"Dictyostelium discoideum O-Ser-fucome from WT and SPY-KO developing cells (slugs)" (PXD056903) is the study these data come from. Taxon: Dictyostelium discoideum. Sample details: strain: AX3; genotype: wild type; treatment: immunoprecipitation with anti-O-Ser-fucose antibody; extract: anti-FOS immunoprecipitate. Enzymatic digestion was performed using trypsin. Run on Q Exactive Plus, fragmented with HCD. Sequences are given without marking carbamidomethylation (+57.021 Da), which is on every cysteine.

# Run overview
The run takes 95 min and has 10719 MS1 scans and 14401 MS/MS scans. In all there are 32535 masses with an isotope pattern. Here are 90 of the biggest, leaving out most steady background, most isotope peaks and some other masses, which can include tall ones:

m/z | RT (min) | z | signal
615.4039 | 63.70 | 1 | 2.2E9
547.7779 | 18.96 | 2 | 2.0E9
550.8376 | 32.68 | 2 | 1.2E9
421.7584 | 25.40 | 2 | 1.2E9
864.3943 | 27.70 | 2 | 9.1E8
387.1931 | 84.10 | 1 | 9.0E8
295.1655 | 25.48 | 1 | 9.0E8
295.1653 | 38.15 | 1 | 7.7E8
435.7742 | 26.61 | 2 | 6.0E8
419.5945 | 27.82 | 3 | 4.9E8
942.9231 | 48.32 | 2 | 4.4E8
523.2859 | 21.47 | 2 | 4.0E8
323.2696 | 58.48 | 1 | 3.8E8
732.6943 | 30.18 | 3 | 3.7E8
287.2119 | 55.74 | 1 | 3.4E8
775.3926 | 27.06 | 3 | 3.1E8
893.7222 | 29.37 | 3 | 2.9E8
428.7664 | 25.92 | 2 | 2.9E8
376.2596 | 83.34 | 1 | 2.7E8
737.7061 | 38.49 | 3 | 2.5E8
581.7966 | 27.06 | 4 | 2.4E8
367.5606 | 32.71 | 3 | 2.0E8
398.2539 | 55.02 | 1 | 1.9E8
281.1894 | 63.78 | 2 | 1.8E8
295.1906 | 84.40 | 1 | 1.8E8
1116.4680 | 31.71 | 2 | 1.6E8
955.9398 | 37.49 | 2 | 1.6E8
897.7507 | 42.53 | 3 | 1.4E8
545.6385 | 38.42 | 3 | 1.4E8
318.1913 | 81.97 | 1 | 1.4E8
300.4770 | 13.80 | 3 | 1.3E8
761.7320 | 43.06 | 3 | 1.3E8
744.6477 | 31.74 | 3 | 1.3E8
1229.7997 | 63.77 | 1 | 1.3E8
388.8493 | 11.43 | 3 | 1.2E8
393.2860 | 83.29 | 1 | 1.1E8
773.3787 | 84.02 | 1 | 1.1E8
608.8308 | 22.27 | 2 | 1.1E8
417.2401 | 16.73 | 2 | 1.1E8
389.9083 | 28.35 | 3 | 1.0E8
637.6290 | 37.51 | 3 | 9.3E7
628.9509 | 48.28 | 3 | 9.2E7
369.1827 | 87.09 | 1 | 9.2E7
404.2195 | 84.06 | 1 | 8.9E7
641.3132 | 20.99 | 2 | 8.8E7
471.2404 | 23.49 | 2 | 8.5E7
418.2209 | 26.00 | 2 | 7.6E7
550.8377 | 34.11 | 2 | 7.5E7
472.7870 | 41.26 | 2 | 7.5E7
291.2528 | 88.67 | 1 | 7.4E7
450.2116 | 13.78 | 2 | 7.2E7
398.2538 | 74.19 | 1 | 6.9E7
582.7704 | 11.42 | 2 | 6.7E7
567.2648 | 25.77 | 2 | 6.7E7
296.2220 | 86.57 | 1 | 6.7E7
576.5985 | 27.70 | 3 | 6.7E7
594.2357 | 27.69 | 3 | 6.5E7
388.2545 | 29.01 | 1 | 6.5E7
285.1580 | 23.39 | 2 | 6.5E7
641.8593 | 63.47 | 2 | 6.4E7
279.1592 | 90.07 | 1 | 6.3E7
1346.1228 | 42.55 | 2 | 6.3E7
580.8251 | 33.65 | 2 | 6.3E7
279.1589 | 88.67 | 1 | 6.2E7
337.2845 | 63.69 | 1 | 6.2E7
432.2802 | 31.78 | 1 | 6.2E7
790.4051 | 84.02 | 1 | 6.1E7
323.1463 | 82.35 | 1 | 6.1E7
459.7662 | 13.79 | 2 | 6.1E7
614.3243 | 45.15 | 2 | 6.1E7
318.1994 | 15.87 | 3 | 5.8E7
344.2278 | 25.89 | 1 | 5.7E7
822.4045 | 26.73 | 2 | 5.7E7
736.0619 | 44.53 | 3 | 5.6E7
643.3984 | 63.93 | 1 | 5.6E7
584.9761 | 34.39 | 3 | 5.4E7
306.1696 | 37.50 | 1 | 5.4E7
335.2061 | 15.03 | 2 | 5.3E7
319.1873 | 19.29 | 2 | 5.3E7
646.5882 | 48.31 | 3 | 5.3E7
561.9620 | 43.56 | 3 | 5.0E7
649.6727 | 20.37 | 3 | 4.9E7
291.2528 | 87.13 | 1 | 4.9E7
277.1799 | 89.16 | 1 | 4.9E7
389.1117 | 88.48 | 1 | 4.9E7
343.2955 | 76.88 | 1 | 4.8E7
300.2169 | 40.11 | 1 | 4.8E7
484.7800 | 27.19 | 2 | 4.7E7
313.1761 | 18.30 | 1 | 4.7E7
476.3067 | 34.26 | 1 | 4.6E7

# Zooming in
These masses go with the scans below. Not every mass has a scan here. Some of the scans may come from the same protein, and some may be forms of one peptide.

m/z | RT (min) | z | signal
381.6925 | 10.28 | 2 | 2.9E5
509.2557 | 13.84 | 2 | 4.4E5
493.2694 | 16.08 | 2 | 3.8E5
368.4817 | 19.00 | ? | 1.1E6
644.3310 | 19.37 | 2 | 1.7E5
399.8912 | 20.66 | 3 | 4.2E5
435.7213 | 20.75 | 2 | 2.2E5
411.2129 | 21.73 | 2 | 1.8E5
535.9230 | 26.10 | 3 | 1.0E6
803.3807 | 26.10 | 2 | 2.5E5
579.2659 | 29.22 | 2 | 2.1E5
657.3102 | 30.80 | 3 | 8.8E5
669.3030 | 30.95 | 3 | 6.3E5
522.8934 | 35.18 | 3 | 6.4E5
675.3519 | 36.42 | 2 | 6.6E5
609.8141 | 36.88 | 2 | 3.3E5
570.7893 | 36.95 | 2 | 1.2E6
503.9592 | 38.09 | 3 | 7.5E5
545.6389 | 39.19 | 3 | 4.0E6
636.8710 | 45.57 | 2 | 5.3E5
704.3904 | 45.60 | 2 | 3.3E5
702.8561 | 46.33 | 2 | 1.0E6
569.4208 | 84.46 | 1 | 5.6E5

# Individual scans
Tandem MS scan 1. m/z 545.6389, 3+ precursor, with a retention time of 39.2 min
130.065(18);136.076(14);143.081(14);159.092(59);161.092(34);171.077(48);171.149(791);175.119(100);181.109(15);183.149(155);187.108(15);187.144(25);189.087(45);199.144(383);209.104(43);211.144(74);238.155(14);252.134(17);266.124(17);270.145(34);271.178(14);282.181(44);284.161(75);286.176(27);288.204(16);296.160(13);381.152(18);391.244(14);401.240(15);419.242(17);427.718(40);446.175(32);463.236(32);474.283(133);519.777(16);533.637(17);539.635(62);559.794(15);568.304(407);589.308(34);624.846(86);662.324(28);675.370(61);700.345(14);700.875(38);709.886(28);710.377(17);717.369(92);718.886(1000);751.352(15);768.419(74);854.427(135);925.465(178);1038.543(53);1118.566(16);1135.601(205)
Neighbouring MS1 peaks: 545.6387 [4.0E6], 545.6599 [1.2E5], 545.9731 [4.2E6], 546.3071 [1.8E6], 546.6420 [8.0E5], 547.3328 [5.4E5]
Fragment matches: no ion series assigned
Sequence: not identified

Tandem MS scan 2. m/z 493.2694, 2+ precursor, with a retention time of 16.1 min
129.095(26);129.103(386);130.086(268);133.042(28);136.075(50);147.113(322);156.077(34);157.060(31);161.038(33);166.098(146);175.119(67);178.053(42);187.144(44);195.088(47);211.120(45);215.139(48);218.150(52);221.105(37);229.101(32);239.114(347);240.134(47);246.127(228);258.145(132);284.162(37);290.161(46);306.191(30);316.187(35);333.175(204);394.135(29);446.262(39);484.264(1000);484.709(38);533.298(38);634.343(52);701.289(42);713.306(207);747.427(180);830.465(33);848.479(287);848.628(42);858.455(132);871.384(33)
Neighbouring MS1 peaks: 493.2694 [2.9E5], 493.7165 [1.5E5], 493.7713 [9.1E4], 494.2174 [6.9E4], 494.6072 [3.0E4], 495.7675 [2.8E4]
Fragment matches: y1 = 147.113, y3 = 333.175, y4 = 446.262, y5 = 533.298, y6 = 634.343, y7 = 747.427, y8 = 848.479, b2 = 239.114, y1-18 = 129.103, y1-17 = 130.086, y2-18 = 258.145, y8-18 = 830.465, b2-18 = 221.105, a2 = 211.120, precursor-18^2 = 484.264, internal-TL-28 = 187.144, internal-TL = 215.139, internal-TLT = 316.187
Sequence: HTLTSIGEK, probability 99%
Source protein: Calmodulin-like protein (calB, O00897)

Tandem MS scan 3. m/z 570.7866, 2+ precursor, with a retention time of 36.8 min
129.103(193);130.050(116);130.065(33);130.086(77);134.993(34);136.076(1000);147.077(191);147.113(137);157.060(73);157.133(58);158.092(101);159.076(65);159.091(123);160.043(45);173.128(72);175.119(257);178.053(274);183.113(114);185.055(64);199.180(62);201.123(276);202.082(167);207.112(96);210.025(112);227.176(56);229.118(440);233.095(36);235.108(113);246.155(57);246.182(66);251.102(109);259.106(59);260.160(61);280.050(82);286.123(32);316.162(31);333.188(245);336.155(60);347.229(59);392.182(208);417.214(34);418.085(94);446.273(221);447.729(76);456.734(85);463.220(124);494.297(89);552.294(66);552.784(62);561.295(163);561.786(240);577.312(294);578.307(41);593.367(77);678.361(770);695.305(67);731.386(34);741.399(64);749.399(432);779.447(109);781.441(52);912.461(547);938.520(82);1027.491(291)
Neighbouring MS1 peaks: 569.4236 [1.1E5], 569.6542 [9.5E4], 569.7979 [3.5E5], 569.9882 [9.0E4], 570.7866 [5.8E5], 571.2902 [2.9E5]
Fragment matches: y1 = 175.119, y2 = 246.155, y3 = 333.188, y4 = 446.273, y5 = 577.312, y6 = 678.361, y7 = 749.399, y8 = 912.461, y8^2 = 456.734, y9 = 1027.491, b2 = 229.118, b3 = 392.182, b4 = 463.220, b6 = 695.305, y1-17 = 158.092, y3-17 = 316.162, y7-18 = 731.386, y8-18^2 = 447.729, a2 = 201.123, precursor-18^2 = 561.786, internal-SA = 159.076, internal-YA-28 = 207.112, internal-TM = 233.095, internal-YA = 235.108, internal-YAT = 336.155, internal-ATML = 417.214, immonium Y = 136.076
Sequence: IDYATMLSAR, probability 90%
Source protein: Calcium-binding protein F-like (cbp12, Q54QU0)

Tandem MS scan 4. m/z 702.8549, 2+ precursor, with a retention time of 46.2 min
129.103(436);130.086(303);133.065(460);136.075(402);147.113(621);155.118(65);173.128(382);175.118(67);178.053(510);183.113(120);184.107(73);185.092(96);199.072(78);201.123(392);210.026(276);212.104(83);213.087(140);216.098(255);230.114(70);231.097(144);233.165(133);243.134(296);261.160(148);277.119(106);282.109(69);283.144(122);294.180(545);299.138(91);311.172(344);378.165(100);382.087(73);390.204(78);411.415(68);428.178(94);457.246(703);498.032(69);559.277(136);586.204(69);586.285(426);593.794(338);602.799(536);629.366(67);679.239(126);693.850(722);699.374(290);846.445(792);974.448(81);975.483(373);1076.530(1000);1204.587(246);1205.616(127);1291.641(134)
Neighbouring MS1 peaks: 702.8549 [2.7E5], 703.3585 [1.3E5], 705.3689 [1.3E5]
Fragment matches: y1 = 147.113, y2 = 294.180, y3 = 457.246, y4 = 586.285, y5 = 699.374, y6 = 846.445, y7 = 975.483, y8 = 1076.530, y9 = 1204.587, y9^2 = 602.799, y10 = 1291.641, b2 = 201.123, b5 = 559.277, y1-18 = 129.103, y1-17 = 130.086, y9-18^2 = 593.794, b2-18 = 183.113, b3-18 = 311.172, a2 = 173.128, precursor-18^2 = 693.850, internal-QT-18 = 212.104, internal-TE-18 = 213.087, internal-SQ = 216.098, internal-QT = 230.114, internal-TE = 231.097, internal-FL-28 = 233.165, internal-LE = 243.134, internal-FL = 261.160, internal-EF = 277.119, internal-TEF = 378.165, internal-EFL = 390.204, immonium Y = 136.075
Sequence: LSQTEFLEYFK, probability 99%
Source protein: Calcium-binding protein F-like (cbp12, Q54QU0)

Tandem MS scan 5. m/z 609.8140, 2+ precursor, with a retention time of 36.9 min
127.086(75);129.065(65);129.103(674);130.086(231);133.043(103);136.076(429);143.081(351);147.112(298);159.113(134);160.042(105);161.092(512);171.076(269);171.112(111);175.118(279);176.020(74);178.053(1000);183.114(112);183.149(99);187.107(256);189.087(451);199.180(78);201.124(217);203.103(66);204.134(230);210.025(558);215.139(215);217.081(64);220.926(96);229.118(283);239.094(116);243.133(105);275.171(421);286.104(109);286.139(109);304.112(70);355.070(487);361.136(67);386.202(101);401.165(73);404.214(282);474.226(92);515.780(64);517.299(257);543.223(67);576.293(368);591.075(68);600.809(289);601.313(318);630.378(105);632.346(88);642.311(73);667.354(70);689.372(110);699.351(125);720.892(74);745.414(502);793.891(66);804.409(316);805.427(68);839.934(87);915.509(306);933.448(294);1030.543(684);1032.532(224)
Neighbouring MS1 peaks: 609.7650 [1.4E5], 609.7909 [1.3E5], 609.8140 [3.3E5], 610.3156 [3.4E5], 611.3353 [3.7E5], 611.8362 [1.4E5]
Fragment matches: y1 = 147.112, y2 = 204.134, y3 = 275.171, y4 = 404.214, y5 = 517.299, y6 = 630.378, y7 = 745.414, y9 = 915.509, y10 = 1030.543, y10^2 = 515.780, b2 = 189.087, b3 = 304.112, b4 = 361.136, b5 = 474.226, y1-18 = 129.103, y1-17 = 130.086, y2-17 = 187.107, y4-18 = 386.202, b2-18 = 171.076, b3-18 = 286.104, a2 = 161.092, precursor-18^2 = 600.809, precursor-17^2 = 601.313, internal-AG = 129.065, internal-GL = 171.112, internal-LD-28 = 201.124, internal-LE-28 = 215.139, internal-TD = 217.081, internal-LD = 229.118, internal-LE = 243.133, internal-DGL = 286.139, internal-DGLD = 401.165
Sequence: STDGLDLLEAGK, probability 99%
Source protein: Clustered mitochondria protein homolog (clua, O15818)

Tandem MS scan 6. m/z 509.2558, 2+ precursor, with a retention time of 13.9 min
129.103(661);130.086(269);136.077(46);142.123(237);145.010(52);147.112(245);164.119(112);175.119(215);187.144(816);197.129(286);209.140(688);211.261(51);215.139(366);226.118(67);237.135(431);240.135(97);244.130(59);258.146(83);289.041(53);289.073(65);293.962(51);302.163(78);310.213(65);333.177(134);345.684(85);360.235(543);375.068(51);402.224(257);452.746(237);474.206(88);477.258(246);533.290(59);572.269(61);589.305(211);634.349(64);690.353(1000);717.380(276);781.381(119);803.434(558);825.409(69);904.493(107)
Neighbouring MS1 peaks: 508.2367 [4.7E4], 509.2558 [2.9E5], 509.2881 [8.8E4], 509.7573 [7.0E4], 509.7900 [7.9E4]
Fragment matches: y1 = 147.112, y3 = 333.177, y5 = 533.290, y6 = 634.349, y7 = 781.381, b2 = 237.135, y1-18 = 129.103, y1-17 = 130.086, y2-18 = 258.146, y7-64 = 717.380, a2 = 209.140, precursor-64^2 = 477.258
Sequence: HVM[Oxidation]TSLGEK, probability 99%
Source protein: Calmodulin (calA, P02599)

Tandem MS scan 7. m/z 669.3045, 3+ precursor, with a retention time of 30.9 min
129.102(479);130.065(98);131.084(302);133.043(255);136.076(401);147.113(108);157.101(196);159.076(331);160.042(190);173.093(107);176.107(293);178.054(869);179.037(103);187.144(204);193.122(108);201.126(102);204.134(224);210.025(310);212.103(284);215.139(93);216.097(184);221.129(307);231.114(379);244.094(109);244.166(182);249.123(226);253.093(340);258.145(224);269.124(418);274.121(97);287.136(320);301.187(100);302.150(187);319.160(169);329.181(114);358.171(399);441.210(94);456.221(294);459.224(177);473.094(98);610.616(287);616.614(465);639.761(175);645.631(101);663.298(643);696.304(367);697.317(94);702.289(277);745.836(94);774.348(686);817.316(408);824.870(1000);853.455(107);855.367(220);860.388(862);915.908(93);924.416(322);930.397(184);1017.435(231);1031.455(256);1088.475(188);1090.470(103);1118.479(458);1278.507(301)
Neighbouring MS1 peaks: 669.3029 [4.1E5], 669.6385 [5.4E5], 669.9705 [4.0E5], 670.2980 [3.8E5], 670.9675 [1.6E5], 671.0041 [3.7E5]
Fragment matches: y1 = 147.113, y2 = 204.134, y3 = 319.160, y4 = 456.221, y6 = 702.289, y7 = 817.316, y8 = 930.397, y9 = 1031.455, y10 = 1118.479, y11 = 1278.507, y11^2 = 639.761, y12^2 = 696.304, y13^2 = 745.836, y14^2 = 774.348, y15^2 = 824.870, y16^2 = 860.388, y17^2 = 924.416, y17^3 = 616.614, b2 = 159.076, b3 = 287.136, b4 = 358.171, b5 = 459.224, y1-18 = 129.102, y17-17^2 = 915.908, b3-18 = 269.124, b5-18 = 441.210, a2 = 131.084, precursor-18^3 = 663.298, internal-AT = 173.093, internal-TI-28 = 187.144, internal-TI = 215.139, internal-SQ = 216.097, internal-DH = 253.093, internal-TGV = 258.145, internal-LC = 274.121, internal-ATGV = 329.181, immonium C(cam) = 133.043
Sequence: ASQATGVLCSTIDMDHDGK, probability 99%
Source protein: Calcium-binding protein F-like (cbp12, Q54QU0)

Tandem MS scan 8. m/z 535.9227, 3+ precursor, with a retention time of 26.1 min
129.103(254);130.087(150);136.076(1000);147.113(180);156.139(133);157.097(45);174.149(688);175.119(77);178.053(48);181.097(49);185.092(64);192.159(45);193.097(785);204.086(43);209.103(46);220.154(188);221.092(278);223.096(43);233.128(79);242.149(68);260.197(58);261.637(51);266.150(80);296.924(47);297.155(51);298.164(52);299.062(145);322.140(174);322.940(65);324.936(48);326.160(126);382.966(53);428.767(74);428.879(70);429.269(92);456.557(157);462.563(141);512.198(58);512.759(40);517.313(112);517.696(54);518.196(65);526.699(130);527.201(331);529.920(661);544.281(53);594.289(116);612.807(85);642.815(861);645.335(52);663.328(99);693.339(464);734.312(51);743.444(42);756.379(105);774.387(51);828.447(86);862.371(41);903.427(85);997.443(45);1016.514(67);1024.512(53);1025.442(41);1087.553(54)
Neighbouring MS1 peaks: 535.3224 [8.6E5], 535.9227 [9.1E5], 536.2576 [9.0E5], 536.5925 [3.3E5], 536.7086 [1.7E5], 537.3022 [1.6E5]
Fragment matches: y1 = 147.113, y2 = 260.197, y8 = 1024.512, y8^2 = 512.759, y9^2 = 594.289, y10^2 = 642.815, y10^3 = 428.879, y11^2 = 693.339, y11^3 = 462.563, b2 = 221.092, b3 = 322.140, y1-18 = 129.103, y1-17 = 130.087, a2 = 193.097, precursor-18^3 = 529.920, internal-PYSDRD = 734.312, immonium Y = 136.076
Sequence: GYTPYSDRDQYLK, probability 99%
Source protein: Calcium-binding protein F-like (cbp12, Q54QU0)

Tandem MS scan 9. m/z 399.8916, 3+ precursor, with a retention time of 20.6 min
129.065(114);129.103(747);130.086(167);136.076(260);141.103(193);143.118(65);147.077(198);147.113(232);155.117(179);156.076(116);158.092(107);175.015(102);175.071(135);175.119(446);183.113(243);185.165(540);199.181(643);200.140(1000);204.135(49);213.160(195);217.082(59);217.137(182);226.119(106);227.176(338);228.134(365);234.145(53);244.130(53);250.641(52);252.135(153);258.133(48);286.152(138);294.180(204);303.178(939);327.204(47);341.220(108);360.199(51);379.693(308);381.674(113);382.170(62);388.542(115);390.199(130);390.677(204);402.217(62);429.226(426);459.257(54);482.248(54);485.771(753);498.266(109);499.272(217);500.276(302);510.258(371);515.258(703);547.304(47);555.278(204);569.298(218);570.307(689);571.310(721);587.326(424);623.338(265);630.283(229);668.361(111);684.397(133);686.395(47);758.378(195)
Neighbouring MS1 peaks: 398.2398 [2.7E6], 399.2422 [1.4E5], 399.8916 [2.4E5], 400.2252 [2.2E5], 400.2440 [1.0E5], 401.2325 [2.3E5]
Fragment matches: y1 = 175.119, y2 = 303.178, y4 = 515.258, y4^2 = 258.133, y5 = 630.283, y6 = 758.378, y6^2 = 379.693, y7^2 = 429.226, y8^2 = 485.771, b2 = 228.134, b3 = 341.220, y1-17 = 158.092, y2-17 = 286.152, a2 = 200.140
Sequence: NLIVKDPDQR, probability 99%
Source protein: Probable myosin light chain kinase DDB_G0275057 (DDB_G0275057, Q869W6)

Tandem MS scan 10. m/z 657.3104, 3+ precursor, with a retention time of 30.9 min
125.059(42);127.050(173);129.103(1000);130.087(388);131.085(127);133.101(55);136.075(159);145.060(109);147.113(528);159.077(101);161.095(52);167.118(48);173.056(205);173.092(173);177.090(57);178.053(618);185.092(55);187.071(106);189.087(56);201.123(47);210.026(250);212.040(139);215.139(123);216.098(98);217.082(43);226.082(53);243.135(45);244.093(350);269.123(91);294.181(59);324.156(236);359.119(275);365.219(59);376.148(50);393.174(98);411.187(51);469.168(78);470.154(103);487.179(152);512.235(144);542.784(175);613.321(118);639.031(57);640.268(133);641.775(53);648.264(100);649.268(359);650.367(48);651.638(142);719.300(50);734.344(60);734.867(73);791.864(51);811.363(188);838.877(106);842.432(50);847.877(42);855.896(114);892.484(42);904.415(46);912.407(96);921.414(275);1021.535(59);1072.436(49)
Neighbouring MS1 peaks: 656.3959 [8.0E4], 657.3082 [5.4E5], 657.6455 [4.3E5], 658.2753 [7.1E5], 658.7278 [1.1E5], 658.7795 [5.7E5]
Fragment matches: y1 = 147.113, y2 = 294.181, y3 = 365.219, y5 = 650.367, y7 = 892.484, y8 = 1021.535, y12^2 = 734.344, y13^2 = 791.864, y14^2 = 855.896, y15^2 = 921.414, b6 = 719.300, b14^2 = 838.877, b15^2 = 912.407, y1-18 = 129.103, y1-17 = 130.087, precursor-17^3 = 651.638
Sequence: KMQDTDTEEEIREAFK, probability 99%
Source protein: Calmodulin (calA, P02599)

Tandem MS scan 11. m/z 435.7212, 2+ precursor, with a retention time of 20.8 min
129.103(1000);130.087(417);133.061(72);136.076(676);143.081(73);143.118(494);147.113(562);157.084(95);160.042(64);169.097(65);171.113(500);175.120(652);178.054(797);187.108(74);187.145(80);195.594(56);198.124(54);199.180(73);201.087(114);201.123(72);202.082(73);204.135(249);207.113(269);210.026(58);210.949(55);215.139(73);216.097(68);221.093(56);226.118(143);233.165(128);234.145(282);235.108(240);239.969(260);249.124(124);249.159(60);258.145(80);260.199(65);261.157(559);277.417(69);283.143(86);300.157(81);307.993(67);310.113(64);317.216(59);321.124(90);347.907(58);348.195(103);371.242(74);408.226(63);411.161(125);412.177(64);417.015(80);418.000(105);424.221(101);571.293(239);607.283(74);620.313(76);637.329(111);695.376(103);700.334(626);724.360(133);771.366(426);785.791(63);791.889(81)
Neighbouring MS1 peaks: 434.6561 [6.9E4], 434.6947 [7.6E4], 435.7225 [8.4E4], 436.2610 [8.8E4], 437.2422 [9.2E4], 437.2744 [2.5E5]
Fragment matches: y1 = 147.113, y2 = 261.157, y3 = 424.221, y4 = 571.293, y5 = 700.334, y6 = 771.366, b2 = 171.113, b3 = 300.157, y1-18 = 129.103, y1-17 = 130.087, a2 = 143.118, immonium Y = 136.076
Sequence: VAEFYNK, probability 99%
Source protein: Isocitrate dehydrogenase [NADP], mitochondrial (idhM, Q75JR2)

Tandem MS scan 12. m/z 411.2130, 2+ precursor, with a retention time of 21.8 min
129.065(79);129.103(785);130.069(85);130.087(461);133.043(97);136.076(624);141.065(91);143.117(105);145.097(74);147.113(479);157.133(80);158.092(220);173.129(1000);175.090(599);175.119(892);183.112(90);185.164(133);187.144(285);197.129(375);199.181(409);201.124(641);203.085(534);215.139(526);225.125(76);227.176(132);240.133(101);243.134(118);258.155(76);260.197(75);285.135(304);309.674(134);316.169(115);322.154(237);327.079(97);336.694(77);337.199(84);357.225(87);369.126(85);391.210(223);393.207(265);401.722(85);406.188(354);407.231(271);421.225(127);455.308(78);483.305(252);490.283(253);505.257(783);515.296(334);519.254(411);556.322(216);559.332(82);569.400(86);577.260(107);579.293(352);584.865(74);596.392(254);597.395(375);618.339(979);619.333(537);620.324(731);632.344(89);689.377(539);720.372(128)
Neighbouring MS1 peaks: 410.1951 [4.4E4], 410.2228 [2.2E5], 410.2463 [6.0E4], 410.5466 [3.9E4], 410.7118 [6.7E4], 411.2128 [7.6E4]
Fragment matches: y1 = 175.119, y3 = 406.188, y4 = 505.257, y5 = 618.339, y5^2 = 309.674, y6 = 689.377, b2 = 203.085, b3 = 316.169, y1-17 = 158.092, a2 = 175.090, immonium C(cam) = 133.043
Sequence: MAIVCAR picked at isotope +1, probability 98%
Source protein: Clustered mitochondria protein homolog (clua, O15818)

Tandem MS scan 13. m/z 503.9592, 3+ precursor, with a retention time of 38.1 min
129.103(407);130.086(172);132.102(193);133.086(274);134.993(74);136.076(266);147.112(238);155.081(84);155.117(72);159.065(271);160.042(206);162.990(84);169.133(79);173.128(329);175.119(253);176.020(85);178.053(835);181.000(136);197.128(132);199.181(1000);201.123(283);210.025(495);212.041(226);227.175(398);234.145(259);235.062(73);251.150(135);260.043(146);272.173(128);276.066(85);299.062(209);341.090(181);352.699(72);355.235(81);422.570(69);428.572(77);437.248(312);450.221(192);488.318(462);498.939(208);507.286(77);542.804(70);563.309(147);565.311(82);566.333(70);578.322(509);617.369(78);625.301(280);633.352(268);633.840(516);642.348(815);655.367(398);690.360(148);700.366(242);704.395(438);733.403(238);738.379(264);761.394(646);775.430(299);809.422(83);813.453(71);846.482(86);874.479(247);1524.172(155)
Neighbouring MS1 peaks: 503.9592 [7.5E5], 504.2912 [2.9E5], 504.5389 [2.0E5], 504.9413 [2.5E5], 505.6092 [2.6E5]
Fragment matches: y1 = 147.112, y2 = 234.145, y4 = 450.221, y5 = 563.309, y6 = 700.366, y7 = 813.453, y9^2 = 507.286, y10^2 = 542.804, y11^2 = 578.322, y12^2 = 642.348, y12^3 = 428.572, b2 = 227.175, b3 = 355.235, y1-18 = 129.103, y1-17 = 130.086, y12-18^2 = 633.352, y12-17^2 = 633.840, b6-18 = 566.333, a2 = 199.181
Sequence: LLQAASLLHLSESK, probability 99%
Source protein: Clustered mitochondria protein homolog (clua, O15818)

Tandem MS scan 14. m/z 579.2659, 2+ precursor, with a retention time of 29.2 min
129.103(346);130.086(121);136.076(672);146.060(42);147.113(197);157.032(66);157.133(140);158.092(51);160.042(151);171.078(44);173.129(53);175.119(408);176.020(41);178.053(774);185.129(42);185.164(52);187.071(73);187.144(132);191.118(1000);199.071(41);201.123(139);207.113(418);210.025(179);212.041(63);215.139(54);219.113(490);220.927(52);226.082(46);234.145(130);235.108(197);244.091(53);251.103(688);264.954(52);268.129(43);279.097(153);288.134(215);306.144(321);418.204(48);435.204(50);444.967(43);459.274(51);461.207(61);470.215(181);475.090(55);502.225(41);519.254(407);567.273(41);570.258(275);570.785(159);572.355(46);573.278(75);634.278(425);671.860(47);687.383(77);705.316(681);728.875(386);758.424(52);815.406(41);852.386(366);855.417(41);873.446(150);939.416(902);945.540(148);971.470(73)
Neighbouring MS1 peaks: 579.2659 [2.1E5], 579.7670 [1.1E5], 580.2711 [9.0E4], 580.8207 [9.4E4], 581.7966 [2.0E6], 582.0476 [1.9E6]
Fragment matches: y1 = 175.119, y3 = 418.204, y4 = 519.254, y5 = 634.278, y6 = 705.316, y7 = 852.386, y8 = 939.416, y8^2 = 470.215, b2 = 219.113, b3 = 306.144, y1-17 = 158.092, y4-17 = 502.225, y8-18^2 = 461.207, b3-18 = 288.134, b4-18 = 435.204, a2 = 191.118, precursor-18^2 = 570.258, internal-AD = 187.071, internal-FS-28 = 207.113, internal-FS = 235.108, internal-QD = 244.091
Sequence: AFSFADTQDR, probability 99%
Source protein: Vacuolar protein sorting-associated protein VTA1 homolog (vta1, Q55B11)

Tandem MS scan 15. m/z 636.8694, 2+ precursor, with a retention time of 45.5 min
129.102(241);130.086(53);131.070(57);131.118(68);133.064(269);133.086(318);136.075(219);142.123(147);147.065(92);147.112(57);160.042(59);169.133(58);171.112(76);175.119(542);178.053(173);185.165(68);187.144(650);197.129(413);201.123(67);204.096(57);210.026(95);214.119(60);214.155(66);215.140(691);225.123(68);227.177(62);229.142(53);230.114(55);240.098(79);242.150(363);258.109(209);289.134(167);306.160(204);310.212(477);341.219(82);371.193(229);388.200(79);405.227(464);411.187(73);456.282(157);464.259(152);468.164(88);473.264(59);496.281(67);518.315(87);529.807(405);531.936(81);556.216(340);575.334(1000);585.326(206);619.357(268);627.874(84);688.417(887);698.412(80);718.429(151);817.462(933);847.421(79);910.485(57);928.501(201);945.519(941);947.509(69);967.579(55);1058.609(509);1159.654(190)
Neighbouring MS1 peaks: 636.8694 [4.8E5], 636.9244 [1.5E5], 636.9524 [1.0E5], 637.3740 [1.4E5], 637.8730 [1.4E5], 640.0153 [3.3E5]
Fragment matches: y1 = 175.119, y2 = 306.160, y3 = 405.227, y4 = 518.315, y5 = 575.334, y6 = 688.417, y7 = 817.462, y8 = 945.519, y8^2 = 473.264, y9 = 1058.609, y9^2 = 529.807, y10 = 1159.654, b2 = 215.140, b4 = 456.282, b5 = 585.326, b6 = 698.412, b9 = 967.579, y2-17 = 289.134, y3-17 = 388.200, y8-17 = 928.501, y8-18^2 = 464.259, b2-18 = 197.129, b3-18 = 310.212, a2 = 187.144, internal-LG = 171.112, internal-IQ-28 = 214.155, internal-QE-28 = 230.114, internal-QE-18 = 240.098, internal-IQ = 242.150, internal-QE = 258.109, internal-IQE = 371.193
Sequence: ITIQELGIVMR, probability 99%
Source protein: Calmodulin-like protein (calB, O00897)

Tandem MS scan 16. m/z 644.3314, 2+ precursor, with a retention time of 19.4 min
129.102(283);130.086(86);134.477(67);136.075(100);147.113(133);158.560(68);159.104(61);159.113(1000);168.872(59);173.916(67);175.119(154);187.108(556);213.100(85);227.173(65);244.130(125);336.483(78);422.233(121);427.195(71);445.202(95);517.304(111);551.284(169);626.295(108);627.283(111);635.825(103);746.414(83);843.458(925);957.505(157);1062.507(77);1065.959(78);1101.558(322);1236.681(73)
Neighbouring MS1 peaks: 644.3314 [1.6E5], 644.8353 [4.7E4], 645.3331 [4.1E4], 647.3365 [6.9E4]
Fragment matches: y1 = 147.113, y4 = 517.304, y6 = 746.414, y7 = 843.458, y7^2 = 422.233, y8 = 957.505, y10 = 1101.558, y10^2 = 551.284, b2 = 187.108, b3 = 244.130, b5 = 445.202, y1-18 = 129.102, y1-17 = 130.086, b5-18 = 427.195, a2 = 159.113, precursor-17^2 = 635.825
Sequence: SVGSNPTQQELK, probability 99%
Source protein: Calmodulin-like protein (calB, O00897)

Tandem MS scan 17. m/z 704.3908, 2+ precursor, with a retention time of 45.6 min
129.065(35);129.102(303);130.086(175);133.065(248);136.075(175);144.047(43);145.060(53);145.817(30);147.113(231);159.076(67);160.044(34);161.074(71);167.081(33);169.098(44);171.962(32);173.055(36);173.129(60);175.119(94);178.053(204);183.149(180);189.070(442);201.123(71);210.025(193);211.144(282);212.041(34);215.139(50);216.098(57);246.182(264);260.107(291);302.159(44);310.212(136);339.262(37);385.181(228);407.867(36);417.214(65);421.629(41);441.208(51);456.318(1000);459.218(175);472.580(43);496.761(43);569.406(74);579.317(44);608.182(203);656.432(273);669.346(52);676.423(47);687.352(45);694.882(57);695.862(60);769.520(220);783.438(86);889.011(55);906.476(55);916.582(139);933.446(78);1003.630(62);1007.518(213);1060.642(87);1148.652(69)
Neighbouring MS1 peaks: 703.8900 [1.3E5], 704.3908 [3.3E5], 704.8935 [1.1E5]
Fragment matches: y1 = 147.113, y2 = 246.182, y4 = 456.318, y5 = 569.406, y6 = 656.432, y7 = 769.520, y8 = 916.582, y9 = 1003.630, y10 = 1060.642, b2 = 189.070, b3 = 260.107, y1-18 = 129.102, y1-17 = 130.086, b10-18 = 933.446, a2 = 161.074, precursor-18^2 = 694.882, internal-GA = 129.065, internal-SG = 145.060, internal-AS = 159.076, internal-LS-28 = 173.129, internal-IP-28 = 183.149, internal-LS = 201.123, internal-IP = 211.144, internal-GAS = 216.098, internal-PIV = 310.212
Sequence: MGASGSFLSIPIVK picked at isotope +1, probability 99%
Source protein: Vacuolar protein sorting-associated protein VTA1 homolog (vta1, Q55B11)

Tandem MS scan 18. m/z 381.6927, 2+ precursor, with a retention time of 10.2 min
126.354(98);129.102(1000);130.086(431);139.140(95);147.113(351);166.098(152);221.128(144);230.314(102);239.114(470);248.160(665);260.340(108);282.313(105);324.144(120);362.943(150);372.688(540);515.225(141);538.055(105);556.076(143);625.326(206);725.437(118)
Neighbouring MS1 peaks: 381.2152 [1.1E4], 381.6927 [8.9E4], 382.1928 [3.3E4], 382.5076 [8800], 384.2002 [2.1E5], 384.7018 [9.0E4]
Fragment matches: no ion series assigned
Sequence: none found

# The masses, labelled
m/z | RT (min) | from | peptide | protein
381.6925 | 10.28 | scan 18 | unknown | -
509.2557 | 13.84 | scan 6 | HVM[Oxidation]TSLGEK | calA
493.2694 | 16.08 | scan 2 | HTLTSIGEK | calB
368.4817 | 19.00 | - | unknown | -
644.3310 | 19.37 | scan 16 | SVGSNPTQQELK | calB
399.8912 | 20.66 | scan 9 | NLIVKDPDQR | DDB_G0275057
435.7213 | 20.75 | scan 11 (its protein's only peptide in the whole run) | VAEFYNK | idhM (rests on one peptide)
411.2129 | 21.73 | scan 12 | MAIVCAR picked at isotope +1 | clua
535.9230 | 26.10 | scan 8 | GYTPYSDRDQYLK | cbp12
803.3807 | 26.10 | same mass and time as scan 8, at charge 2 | GYTPYSDRDQYLK | cbp12
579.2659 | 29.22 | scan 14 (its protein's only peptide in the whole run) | AFSFADTQDR | vta1 (rests on one peptide)
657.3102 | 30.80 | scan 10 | KMQDTDTEEEIREAFK | calA
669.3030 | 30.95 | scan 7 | ASQATGVLCSTIDMDHDGK | cbp12
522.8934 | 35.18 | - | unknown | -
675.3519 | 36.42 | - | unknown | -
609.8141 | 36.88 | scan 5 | STDGLDLLEAGK | clua
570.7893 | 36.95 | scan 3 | IDYATMLSAR | cbp12
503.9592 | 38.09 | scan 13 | LLQAASLLHLSESK | clua
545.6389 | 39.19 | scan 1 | unknown | -
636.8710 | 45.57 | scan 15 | ITIQELGIVMR | calB
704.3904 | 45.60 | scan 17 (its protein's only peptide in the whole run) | MGASGSFLSIPIVK picked at isotope +1 | vta1 (rests on one peptide)
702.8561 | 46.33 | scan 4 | LSQTEFLEYFK | cbp12
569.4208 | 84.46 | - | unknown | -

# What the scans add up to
- Scans 2, 15 and 16: 3 peptides of Calmodulin-like protein (calB, O00897). These scans cover residues 26-48 and 105-113 of its 149 residues.
- Scans 3, 4, 7 and 8: 4 peptides of Calcium-binding protein F-like (cbp12, Q54QU0). These scans cover residues 46-64, 109-119, 122-134 and 158-167 of its 171 residues.
- Scans 5, 12 and 13: 3 peptides of Clustered mitochondria protein homolog (clua, O15818). These scans cover residues 592-605, 952-963 and 1129-1135 of its 1320 residues.
- Scans 6 and 10: 2 peptides of Calmodulin (calA, P02599). These scans cover residues 78-93 and 110-118 of its 152 residues.
- Scans 14 and 17: 2 peptides of Vacuolar protein sorting-associated protein VTA1 homolog (vta1, Q55B11). These scans cover residues 49-62 and 94-103 of its 550 residues.